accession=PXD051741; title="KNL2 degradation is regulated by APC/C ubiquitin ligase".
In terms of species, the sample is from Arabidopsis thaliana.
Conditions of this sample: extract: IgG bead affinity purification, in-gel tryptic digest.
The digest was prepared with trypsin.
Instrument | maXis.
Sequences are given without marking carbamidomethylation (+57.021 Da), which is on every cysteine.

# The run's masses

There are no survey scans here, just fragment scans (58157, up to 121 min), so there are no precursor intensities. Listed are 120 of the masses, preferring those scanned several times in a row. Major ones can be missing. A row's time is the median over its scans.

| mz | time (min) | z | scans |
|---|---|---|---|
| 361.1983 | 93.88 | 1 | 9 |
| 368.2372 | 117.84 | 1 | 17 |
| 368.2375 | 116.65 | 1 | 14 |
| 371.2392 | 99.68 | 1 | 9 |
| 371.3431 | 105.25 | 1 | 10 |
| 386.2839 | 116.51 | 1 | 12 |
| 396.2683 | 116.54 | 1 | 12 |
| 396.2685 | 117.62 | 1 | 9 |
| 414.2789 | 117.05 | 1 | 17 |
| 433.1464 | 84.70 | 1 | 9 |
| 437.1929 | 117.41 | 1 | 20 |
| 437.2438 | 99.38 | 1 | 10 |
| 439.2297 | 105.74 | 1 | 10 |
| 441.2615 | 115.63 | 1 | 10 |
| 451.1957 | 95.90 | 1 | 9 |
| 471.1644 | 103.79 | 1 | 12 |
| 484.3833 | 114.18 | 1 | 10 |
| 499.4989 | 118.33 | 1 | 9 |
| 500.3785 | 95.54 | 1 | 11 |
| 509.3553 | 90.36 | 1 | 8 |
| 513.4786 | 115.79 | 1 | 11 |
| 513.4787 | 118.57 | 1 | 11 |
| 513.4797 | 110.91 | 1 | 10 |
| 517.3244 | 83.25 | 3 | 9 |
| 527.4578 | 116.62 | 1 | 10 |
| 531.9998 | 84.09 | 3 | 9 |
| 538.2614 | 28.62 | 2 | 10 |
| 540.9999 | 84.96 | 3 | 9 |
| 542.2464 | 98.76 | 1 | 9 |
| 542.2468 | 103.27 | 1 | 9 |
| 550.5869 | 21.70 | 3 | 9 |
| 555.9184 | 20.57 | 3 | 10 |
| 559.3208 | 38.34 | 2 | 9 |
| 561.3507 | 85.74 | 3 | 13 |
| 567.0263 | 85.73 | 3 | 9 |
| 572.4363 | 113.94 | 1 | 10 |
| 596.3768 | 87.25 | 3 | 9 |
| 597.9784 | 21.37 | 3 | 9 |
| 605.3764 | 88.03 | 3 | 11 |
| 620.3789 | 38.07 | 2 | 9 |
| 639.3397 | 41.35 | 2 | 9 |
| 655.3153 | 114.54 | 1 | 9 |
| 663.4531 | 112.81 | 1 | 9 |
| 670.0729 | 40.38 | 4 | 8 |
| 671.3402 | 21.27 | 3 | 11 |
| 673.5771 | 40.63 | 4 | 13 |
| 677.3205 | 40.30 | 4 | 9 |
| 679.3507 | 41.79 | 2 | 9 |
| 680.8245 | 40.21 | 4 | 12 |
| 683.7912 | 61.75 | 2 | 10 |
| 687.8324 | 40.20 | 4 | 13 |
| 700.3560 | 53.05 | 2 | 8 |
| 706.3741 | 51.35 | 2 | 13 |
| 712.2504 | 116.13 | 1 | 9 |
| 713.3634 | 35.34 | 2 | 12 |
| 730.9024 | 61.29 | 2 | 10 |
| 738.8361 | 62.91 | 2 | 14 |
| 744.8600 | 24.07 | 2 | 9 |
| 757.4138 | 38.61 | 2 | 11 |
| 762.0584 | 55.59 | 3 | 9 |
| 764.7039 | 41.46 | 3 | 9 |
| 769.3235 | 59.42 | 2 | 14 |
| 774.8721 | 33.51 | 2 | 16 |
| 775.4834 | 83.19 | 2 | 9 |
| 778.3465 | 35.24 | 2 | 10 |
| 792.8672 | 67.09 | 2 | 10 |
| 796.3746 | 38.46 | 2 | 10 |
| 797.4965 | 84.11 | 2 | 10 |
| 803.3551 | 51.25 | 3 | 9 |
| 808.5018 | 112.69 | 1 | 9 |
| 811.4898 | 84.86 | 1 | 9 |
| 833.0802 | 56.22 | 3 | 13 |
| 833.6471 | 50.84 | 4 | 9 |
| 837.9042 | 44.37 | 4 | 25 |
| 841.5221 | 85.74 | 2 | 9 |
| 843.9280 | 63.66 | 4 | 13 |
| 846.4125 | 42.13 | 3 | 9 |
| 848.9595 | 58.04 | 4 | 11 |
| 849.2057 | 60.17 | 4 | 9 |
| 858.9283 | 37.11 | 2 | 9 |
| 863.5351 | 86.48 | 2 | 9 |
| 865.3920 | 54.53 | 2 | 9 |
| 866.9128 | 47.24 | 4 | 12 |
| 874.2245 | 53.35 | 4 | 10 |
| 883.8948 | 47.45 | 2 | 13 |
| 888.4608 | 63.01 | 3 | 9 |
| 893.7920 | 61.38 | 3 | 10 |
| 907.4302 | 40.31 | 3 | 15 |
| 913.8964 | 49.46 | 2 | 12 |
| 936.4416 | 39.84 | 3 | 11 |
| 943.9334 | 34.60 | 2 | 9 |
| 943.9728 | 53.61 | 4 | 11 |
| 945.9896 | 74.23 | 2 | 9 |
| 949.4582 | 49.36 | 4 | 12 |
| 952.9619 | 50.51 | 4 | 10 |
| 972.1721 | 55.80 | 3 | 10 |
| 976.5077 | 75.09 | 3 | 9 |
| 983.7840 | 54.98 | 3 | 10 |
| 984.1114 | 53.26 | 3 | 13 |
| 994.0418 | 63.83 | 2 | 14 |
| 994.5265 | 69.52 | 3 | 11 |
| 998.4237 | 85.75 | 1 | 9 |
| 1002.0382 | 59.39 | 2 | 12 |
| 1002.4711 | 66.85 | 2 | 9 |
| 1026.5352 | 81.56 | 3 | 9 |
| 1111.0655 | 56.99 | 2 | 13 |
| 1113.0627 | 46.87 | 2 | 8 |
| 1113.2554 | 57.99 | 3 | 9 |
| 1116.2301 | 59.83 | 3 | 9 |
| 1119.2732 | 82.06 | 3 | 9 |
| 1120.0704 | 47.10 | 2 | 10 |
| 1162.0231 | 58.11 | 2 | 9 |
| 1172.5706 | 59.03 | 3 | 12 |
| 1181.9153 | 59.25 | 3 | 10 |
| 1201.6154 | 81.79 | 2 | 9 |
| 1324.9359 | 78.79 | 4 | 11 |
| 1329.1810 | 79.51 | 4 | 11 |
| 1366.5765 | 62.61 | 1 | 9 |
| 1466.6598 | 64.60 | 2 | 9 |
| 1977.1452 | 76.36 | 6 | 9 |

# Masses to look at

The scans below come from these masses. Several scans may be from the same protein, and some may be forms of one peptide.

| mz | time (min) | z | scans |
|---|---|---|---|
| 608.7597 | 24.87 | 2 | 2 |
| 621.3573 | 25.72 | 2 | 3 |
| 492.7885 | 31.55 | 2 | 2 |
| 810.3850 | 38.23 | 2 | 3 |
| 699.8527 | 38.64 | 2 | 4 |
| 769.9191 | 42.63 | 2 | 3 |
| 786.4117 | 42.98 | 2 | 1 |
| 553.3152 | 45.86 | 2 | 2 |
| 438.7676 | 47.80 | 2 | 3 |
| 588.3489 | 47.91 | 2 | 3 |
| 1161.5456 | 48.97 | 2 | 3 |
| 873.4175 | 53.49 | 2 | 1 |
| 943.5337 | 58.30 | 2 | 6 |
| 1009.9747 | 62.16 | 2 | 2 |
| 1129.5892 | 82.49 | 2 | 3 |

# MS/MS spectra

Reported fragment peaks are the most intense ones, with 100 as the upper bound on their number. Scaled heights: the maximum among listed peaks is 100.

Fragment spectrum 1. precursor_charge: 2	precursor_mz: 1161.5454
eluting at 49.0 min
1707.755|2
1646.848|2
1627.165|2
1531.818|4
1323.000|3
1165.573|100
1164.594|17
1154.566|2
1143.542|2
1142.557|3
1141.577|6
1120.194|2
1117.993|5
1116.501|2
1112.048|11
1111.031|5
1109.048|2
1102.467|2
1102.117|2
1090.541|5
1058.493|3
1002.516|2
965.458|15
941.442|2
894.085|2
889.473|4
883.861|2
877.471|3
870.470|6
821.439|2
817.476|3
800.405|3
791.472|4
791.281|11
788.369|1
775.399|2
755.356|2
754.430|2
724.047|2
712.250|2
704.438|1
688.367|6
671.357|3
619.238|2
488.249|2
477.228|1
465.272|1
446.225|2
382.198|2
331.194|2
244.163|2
Suggested sequence: PGSFDDGDPQTTNLYVGNLSPK, probable, 90%
From: Protein RRC1 (RRC1, Q9C5J3)
Fragment assignments:
y2: 244.163
y3: 331.194
b6: 619.238
b8: 791.281
y8: 877.471
y14: 1531.818
y15: 1646.848
b16: 1707.755

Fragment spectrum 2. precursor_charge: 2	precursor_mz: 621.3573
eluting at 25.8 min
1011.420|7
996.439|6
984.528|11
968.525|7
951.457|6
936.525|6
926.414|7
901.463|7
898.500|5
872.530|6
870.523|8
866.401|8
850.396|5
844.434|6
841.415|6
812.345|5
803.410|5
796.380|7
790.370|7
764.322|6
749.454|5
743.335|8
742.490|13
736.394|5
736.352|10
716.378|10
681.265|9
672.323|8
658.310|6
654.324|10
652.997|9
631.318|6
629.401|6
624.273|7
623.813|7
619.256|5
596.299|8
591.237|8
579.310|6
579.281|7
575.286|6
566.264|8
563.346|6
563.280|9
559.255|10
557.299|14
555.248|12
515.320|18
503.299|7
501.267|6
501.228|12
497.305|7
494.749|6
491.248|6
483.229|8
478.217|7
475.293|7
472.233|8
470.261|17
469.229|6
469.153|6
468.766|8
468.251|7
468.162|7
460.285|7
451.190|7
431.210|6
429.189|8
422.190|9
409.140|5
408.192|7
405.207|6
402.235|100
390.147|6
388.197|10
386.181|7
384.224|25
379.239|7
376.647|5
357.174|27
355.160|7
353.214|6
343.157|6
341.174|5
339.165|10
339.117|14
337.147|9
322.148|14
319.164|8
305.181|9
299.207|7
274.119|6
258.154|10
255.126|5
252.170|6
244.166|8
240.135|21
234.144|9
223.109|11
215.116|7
Suggested sequence: EKNELILPASK, confident, 99%
From: Protein RRC1 (RRC1, Q9C5J3)
Fragment assignments:
y2: 234.144
b2-H2O: 240.135
y3: 305.181
internal-NEL-H2O: 339.165
b3-NH3: 355.160
internal-NEL: 357.174
y4-H2O: 384.224
y4: 402.235
internal-NELI: 470.261
y5-H2O: 497.305
b4: 501.228
y5: 515.320
b5-H2O: 596.299
y8: 870.523

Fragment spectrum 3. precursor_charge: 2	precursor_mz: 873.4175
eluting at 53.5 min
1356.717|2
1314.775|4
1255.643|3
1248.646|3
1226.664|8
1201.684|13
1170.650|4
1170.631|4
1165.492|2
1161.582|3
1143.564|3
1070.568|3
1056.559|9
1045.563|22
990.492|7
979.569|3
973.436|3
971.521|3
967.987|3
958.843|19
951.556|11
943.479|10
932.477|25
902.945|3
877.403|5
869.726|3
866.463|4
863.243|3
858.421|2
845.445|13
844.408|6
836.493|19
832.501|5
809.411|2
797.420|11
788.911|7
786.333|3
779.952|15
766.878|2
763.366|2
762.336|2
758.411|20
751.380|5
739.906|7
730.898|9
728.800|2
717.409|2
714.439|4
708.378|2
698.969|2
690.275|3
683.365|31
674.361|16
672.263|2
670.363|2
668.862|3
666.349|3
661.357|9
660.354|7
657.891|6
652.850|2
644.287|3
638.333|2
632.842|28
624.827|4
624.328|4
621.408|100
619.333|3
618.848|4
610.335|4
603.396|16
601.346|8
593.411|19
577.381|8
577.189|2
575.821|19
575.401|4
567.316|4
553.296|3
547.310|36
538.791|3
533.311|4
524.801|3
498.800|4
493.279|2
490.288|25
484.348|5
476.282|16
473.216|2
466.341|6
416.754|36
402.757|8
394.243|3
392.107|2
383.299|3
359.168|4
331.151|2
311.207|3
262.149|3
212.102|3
Suggested sequence: DEM[Oxidation]QGIIVYEYELK, probable, 90%
From: Protein RRC1 (RRC1, Q9C5J3)
Fragment assignments:
b3: 392.107
b5: 577.189
y11-H2O^2: 668.862
b6-H2O: 672.263
b6: 690.275
y12^2: 751.380
b7-NH3: 786.333
y6: 844.408
y7: 943.479
y8: 1056.559
y10: 1226.664

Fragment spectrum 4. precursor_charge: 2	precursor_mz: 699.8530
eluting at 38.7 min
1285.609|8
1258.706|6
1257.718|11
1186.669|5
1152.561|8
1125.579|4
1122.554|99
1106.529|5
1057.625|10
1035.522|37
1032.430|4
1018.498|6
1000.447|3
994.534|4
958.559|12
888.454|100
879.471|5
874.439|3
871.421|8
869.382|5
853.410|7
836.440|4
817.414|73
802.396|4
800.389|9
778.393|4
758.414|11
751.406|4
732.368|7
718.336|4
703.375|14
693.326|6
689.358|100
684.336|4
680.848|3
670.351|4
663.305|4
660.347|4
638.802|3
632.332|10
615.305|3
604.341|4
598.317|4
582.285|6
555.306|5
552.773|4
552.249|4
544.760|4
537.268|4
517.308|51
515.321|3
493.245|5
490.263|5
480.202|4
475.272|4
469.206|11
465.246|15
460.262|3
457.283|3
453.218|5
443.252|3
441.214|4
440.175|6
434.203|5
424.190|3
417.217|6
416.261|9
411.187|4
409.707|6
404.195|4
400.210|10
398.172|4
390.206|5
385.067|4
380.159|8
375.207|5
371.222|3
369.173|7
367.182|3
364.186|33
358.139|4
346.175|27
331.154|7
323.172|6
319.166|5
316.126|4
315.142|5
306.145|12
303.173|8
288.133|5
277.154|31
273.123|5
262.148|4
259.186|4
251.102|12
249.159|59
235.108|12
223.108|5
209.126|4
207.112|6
Suggested sequence: LYSFAQGDTLQR, confident, 99%
From: Protein RRC1 (RRC1, Q9C5J3) (or a close relative)
Fragment assignments:
internal-SF-CO: 207.112
internal-YS-CO: 223.108
internal-SF: 235.108
a2: 249.159
internal-YS: 251.102
b2: 277.154
internal-SFA-H2O: 288.133
y2: 303.173
internal-SFA: 306.145
b3-H2O: 346.175
b3: 364.186
internal-YSF-H2O: 380.159
internal-YSF: 398.172
y7-H2O^2: 400.210
internal-FAQG: 404.195
y3: 416.261
internal-SFAQ: 434.203
internal-YSFA: 469.206
b4-H2O: 493.245
y4: 517.308
y10-H2O^2: 552.773
b5: 582.285
y5-NH3: 615.305
y5: 632.332
y6: 689.358
b6-NH3: 693.326
y7-NH3: 800.389
y7: 817.414
y8-NH3: 871.421
y8: 888.454
y9-NH3: 1018.498
y9: 1035.522
y10: 1122.554
y11: 1285.609

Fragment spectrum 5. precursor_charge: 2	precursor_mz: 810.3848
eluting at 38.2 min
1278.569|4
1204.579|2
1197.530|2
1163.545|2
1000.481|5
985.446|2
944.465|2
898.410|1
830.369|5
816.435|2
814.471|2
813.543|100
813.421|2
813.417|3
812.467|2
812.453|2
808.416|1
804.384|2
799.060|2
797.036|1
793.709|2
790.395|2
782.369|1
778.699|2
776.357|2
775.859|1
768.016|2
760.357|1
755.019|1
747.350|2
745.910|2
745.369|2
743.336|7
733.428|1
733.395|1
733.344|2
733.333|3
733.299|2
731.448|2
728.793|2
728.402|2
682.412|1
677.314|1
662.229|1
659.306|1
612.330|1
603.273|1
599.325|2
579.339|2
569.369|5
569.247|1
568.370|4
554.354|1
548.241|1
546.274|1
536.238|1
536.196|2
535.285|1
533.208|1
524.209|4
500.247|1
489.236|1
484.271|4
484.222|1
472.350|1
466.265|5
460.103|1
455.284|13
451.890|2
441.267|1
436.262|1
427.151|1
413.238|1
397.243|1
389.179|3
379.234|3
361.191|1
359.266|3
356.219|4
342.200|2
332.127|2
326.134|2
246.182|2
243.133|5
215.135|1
Suggested sequence: LEVDYGLSGPNEGNR, probable, 90%
From: Protein RRC1 (RRC1, Q9C5J3)
Fragment assignments:
a2: 215.135
b2: 243.133
b3: 342.200
b6-H2O: 659.306
b6: 677.314
y7: 743.336
b7: 790.395
y8: 830.369
y10: 1000.481
y11: 1163.545
y12: 1278.569

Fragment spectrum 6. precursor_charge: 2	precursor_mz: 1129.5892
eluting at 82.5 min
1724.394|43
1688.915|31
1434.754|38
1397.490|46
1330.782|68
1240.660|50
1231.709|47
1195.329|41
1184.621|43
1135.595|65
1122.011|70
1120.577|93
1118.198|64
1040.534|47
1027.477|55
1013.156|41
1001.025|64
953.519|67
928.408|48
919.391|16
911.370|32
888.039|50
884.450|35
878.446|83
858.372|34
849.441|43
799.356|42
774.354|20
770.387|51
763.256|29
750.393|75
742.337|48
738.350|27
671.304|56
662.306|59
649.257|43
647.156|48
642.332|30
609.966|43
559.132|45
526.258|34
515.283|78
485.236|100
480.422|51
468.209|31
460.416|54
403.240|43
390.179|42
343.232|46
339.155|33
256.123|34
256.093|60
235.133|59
Suggested sequence: ALDNADAAGEVVEVLTESLTLK, probable, 85%
From: Protein RRC1 (RRC1, Q9C5J3)
Fragment assignments:
y3-H2O: 343.232
b5-NH3: 468.209
b5: 485.236
b7: 671.304
b8: 742.337
b9: 799.356
b10-NH3: 911.370
b10: 928.408
b11: 1027.477
p-H2O^2: 1120.577
y11: 1231.709
y12: 1330.782

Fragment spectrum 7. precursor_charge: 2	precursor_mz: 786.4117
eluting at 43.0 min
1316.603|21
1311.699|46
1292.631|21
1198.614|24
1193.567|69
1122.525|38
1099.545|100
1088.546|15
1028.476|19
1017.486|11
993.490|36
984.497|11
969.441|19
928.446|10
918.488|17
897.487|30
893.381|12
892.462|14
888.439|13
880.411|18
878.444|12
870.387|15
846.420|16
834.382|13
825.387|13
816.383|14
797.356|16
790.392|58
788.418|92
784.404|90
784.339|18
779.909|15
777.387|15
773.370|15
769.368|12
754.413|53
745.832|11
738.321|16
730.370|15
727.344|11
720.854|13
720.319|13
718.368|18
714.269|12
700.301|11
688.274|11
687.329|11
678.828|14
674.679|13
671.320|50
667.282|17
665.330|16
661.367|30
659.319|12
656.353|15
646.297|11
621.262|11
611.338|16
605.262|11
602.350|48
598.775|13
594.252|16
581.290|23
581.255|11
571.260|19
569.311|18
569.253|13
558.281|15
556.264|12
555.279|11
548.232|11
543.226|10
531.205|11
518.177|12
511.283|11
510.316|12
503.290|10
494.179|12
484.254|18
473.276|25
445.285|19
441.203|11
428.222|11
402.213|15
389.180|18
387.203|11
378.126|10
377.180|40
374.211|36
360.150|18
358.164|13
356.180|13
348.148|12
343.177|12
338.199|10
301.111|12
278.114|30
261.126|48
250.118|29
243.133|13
Suggested sequence: LM[Oxidation]LVSDILHNSSAR, likely, 75%; else LM[Oxidation]LVSDIIHNSSAR, unlikely, 10%
Mass alone cannot separate the I and L versions.
From: Protein RRC1 (RRC1, Q9C5J3) (or a close relative)
Fragment assignments (top candidate):
b2: 261.126
internal-NSSA: 360.150
b3: 374.211
y4-H2O: 402.213
a4: 445.285
b4: 473.276
b6-CH4SO: 611.338
y12^2: 656.353
y6: 671.320
p-CH4SO^2: 754.413
y7: 784.404
b7: 788.418
y8: 897.487
y10: 1099.545
y11: 1198.614
y12: 1311.699

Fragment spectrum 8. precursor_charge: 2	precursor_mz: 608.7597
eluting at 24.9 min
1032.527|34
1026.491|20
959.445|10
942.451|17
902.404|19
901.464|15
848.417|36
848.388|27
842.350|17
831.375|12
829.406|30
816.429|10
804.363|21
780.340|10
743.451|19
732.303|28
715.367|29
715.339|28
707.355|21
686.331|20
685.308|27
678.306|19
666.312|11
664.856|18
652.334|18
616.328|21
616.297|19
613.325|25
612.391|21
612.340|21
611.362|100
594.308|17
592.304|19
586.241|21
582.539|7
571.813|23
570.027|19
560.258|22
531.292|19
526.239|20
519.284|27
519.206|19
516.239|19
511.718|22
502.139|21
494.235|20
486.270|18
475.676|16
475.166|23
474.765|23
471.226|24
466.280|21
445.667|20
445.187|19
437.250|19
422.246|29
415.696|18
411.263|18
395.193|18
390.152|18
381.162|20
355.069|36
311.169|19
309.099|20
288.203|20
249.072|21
Suggested sequence: SYADNM[Oxidation]SDIGK, probable, 90%
From: Protein RRC1 (RRC1, Q9C5J3)
Fragment assignments:
y5: 519.284
y6: 666.312
y7: 780.340

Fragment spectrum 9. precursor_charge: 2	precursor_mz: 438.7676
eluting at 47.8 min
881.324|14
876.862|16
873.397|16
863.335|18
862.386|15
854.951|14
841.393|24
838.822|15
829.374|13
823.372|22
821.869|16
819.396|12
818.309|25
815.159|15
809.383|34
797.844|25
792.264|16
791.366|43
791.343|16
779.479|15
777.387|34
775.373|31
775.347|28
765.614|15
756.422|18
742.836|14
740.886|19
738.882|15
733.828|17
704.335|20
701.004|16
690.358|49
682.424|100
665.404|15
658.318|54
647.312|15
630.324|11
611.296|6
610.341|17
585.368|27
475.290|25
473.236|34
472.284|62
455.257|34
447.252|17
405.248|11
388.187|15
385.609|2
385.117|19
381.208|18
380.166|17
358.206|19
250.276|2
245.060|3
Suggested sequence: PPPLPVTR, confident, 98%
From: Protein RRC1 (RRC1, Q9C5J3)
Fragment assignments:
y3-NH3: 358.206
b4: 405.248
y4-NH3: 455.257
y4: 472.284
y5: 585.368
y6-NH3: 665.404
y6: 682.424
y7: 779.479

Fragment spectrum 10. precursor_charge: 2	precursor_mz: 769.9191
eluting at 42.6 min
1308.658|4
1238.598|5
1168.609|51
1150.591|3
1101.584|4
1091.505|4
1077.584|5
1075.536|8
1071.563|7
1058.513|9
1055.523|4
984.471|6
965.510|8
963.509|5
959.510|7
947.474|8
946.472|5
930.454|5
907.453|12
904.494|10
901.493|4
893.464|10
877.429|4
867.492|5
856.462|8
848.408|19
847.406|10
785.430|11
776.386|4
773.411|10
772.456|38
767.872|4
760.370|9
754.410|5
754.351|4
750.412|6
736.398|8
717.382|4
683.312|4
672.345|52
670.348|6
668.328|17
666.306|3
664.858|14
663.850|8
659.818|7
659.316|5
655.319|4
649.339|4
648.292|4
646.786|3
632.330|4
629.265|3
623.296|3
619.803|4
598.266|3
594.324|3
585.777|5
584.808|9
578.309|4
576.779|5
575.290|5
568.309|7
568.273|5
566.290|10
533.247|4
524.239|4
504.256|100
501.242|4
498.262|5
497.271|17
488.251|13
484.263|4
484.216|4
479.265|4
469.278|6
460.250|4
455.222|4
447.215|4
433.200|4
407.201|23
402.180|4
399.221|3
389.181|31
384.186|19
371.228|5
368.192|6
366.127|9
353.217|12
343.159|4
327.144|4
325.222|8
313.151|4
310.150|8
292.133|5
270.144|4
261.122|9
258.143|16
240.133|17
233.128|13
Suggested sequence: AVSLPSQALPAPPPGH, confident, 99%
From: Protein RRC1 (RRC1, Q9C5J3)
Fragment assignments:
b3-H2O: 240.133
b3: 258.143
y3: 310.150
internal-PSQ: 313.151
b4-H2O: 353.217
b4: 371.228
internal-PSQA: 384.186
y4: 407.201
internal-PSQAL: 497.271
y5: 504.256
y6: 575.290
y12^2: 584.808
internal-PSQALP: 594.324
y7: 672.345
b8-H2O: 736.398
b8: 754.410
y8: 785.430
y9: 856.462
b9: 867.492
y11: 1071.563
y12-H2O: 1150.591
y12: 1168.609

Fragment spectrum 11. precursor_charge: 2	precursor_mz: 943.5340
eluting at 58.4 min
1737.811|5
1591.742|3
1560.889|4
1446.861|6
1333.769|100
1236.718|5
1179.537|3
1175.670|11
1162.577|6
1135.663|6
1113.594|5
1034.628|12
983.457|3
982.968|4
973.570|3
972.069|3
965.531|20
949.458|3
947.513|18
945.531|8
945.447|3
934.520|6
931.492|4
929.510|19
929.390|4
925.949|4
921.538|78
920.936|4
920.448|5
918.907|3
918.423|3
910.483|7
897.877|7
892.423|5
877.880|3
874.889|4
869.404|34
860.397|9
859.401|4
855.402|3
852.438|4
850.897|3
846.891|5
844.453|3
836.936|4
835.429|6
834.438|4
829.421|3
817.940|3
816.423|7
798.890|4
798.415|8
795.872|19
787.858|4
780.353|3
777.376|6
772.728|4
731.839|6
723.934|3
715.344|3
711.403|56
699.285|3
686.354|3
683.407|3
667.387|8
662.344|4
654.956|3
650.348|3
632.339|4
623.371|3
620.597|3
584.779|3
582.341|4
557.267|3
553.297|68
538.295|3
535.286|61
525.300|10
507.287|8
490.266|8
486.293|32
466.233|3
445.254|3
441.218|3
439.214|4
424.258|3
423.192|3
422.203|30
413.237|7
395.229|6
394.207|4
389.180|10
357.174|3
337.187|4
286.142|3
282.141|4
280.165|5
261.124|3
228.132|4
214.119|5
Suggested sequence: EPVNLPTTIPIPQPELK, confident, 99%
From: Protein RRC1 (RRC1, Q9C5J3)
Fragment assignments:
internal-VN: 214.119
internal-NL: 228.132
internal-LPTT: 413.237
b4-H2O: 422.203
b4-NH3: 423.192
internal-PVNL: 424.258
y4: 486.293
a5: 525.300
b5-H2O: 535.286
b5: 553.297
internal-PTTIPI: 623.371
b6-H2O: 632.339
b6: 650.348
y12^2: 667.387
y6: 711.403
y13^2: 723.934
b8-H2O: 834.438
b8-NH3: 835.429
b8: 852.438
y8: 921.538
p-H2O^2: 934.520
b9-H2O: 947.513
b9: 965.531
y9: 1034.628
y10: 1135.663
b11: 1175.670
y11: 1236.718
y12: 1333.769
y13: 1446.861
y14: 1560.889

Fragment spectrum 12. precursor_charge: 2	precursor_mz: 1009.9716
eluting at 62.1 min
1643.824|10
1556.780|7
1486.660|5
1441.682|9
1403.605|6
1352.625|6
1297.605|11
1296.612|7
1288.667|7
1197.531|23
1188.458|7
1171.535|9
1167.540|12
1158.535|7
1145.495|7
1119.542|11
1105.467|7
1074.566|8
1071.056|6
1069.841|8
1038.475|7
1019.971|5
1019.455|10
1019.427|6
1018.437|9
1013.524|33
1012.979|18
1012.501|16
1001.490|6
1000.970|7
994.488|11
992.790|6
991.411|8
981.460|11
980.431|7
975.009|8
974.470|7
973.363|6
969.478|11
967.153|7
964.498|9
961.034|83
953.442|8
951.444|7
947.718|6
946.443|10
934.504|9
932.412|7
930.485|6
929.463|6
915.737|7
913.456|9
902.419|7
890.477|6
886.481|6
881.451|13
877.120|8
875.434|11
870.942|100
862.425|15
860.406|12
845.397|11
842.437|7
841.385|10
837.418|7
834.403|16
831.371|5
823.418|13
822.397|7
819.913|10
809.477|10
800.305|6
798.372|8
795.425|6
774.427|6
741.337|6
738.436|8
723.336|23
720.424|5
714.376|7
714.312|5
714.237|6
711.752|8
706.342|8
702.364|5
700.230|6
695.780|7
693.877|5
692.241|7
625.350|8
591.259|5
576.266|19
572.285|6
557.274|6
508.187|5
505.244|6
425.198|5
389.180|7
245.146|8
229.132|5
Suggested sequence: [Acetyl]-LYQEFVESFQGDNATTK, probable, 85%
From: Protein RRC1 (RRC1, Q9C5J3)
Fragment assignments:
b4: 576.266
y7: 706.342
b5: 723.336
b6: 822.397
y8: 834.403
y16^2: 932.412
b7: 951.444
y9: 981.460
p-H2O^2: 1000.970
b8: 1038.475
b9-H2O: 1167.540
y11: 1197.531
y12: 1296.612
y12 M+1: 1297.605
b11-H2O: 1352.625

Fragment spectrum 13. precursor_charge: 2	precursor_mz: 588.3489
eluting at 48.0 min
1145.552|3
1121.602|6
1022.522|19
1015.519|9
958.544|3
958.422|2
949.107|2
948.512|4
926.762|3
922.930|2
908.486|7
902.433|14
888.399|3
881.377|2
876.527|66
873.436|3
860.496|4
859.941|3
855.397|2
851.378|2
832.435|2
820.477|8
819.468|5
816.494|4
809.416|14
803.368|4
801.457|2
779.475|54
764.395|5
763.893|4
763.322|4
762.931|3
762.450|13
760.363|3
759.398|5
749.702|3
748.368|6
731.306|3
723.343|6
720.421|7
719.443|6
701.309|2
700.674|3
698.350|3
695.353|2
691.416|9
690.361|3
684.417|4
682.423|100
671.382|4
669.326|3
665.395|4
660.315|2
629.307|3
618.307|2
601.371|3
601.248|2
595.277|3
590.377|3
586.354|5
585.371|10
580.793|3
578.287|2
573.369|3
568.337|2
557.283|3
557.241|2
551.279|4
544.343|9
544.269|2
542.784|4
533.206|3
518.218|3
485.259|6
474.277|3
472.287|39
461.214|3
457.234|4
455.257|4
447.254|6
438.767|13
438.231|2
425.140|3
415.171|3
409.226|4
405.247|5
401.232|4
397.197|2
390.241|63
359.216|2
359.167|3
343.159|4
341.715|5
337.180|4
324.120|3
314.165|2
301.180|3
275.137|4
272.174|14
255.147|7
Compared with scan 9, the neutral mass is about 299.16 Da heavier. Recurring here: scan 9's y4, y5, y6 and y7.
Suggested sequence: WIPPPLPVTR, confident, 99%
From: Protein RRC1 (RRC1, Q9C5J3)
Fragment assignments:
a2: 272.174
y6^2: 341.715
y7^2: 390.241
internal-IPPP: 405.247
y8^2: 438.767
y4-NH3: 455.257
y4: 472.287
y5: 585.371
internal-PPPLPV: 601.371
y6-NH3: 665.395
y6: 682.423
y7-NH3: 762.450
y7: 779.475
b7: 801.457
y8: 876.527

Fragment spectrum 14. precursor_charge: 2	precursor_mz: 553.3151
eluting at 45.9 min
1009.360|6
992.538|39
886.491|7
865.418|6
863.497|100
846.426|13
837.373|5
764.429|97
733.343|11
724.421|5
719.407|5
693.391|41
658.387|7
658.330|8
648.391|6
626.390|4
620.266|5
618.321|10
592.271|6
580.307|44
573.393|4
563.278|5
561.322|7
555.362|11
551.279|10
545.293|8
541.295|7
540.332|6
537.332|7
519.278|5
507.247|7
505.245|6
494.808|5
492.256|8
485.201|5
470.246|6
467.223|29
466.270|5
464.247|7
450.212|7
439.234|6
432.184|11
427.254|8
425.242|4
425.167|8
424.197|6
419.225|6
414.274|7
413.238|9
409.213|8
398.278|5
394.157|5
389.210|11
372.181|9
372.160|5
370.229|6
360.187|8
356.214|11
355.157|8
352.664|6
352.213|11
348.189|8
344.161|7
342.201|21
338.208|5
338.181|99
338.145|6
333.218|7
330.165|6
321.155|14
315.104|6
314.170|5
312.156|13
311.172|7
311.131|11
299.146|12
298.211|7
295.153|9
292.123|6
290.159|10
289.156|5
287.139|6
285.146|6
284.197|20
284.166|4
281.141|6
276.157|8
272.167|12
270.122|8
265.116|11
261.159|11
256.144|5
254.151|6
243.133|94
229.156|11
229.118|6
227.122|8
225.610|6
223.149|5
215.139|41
Suggested sequence: IEVALIEYR, confident, 99%
From: Protein RRC1 (RRC1, Q9C5J3)
Fragment assignments:
a2: 215.139
internal-EV: 229.118
b2: 243.133
internal-VAL: 284.197
internal-ALI: 298.211
y2-NH3: 321.155
y2: 338.181
internal-LIE-H2O: 338.208
b3: 342.201
internal-LIE: 356.214
b4: 413.238
internal-ALIE: 427.254
y3: 467.223
internal-LIEY: 519.278
y4-NH3: 563.278
y4: 580.307
y5: 693.391
y6: 764.429
y7: 863.497
y8: 992.538

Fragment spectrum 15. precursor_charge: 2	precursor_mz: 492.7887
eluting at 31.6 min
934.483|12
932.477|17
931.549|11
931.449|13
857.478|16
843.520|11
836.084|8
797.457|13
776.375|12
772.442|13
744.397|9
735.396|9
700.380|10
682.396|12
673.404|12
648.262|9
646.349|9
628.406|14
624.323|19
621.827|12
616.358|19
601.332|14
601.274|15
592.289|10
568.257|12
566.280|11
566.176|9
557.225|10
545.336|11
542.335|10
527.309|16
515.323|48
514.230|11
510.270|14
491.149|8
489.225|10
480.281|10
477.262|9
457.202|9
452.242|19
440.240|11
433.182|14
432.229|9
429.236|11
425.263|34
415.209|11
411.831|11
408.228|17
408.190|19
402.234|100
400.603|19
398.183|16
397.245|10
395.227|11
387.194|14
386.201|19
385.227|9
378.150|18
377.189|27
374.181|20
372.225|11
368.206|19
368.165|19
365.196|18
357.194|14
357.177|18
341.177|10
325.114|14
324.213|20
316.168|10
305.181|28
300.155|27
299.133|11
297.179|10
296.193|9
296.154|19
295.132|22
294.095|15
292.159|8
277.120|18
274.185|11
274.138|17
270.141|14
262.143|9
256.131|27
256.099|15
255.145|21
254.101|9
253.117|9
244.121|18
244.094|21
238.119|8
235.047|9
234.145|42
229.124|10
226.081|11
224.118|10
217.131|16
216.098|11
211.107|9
Against scan 2, the neutral mass is about 257.14 Da lighter. Shared peaks include scan 2's y2, y3, y4 and y5. Shifted by that mass: scan 2's b4 to 244.094 (b2 here).
Suggested sequence: NELILPASK, confident, 99%
From: Protein RRC1 (RRC1, Q9C5J3)
Fragment assignments:
a2: 216.098
b2-H2O: 226.081
y2: 234.145
internal-PAS-H2O: 238.119
b2: 244.094
internal-PAS: 256.131
y3: 305.181
b3: 357.177
y4: 402.234
b4-H2O: 452.242
y5: 515.323
y6: 628.406

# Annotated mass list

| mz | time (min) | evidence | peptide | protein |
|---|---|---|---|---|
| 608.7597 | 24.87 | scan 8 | SYADNM[Oxidation]SDIGK | RRC1 |
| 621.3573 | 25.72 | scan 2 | EKNELILPASK | RRC1 |
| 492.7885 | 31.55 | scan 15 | NELILPASK | RRC1 |
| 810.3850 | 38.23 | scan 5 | LEVDYGLSGPNEGNR | RRC1 |
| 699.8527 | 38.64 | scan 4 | LYSFAQGDTLQR | RRC1 (or a close relative) |
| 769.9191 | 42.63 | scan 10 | AVSLPSQALPAPPPGH | RRC1 |
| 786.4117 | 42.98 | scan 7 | LM[Oxidation]LVSDILHNSSAR (I or L uncertain) | RRC1 (or a close relative) |
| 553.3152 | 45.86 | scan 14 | IEVALIEYR | RRC1 |
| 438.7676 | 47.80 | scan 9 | PPPLPVTR | RRC1 |
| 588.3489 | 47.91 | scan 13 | WIPPPLPVTR | RRC1 |
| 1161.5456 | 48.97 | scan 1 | PGSFDDGDPQTTNLYVGNLSPK | RRC1 |
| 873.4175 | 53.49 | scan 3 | DEM[Oxidation]QGIIVYEYELK | RRC1 |
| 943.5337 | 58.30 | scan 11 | EPVNLPTTIPIPQPELK | RRC1 |
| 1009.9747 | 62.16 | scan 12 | [Acetyl]-LYQEFVESFQGDNATTK | RRC1 |
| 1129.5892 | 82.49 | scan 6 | ALDNADAAGEVVEVLTESLTLK | RRC1 |

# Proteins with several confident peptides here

- Scans 1, 2, 3, 4, 5, 6, 7, 8, 9, 10, 11, 12, 13, 14 and 15: 15 peptides of Protein RRC1 (RRC1, Q9C5J3). These scans cover residues 34-50, 168-189, 241-254, 260-275, 376-387, 402-411, 466-487, 498-511, 603-613, 710-726, 732-742, 802-810 and 835-849 of its 946 residues. 2 of the peptides could also come from a close relative.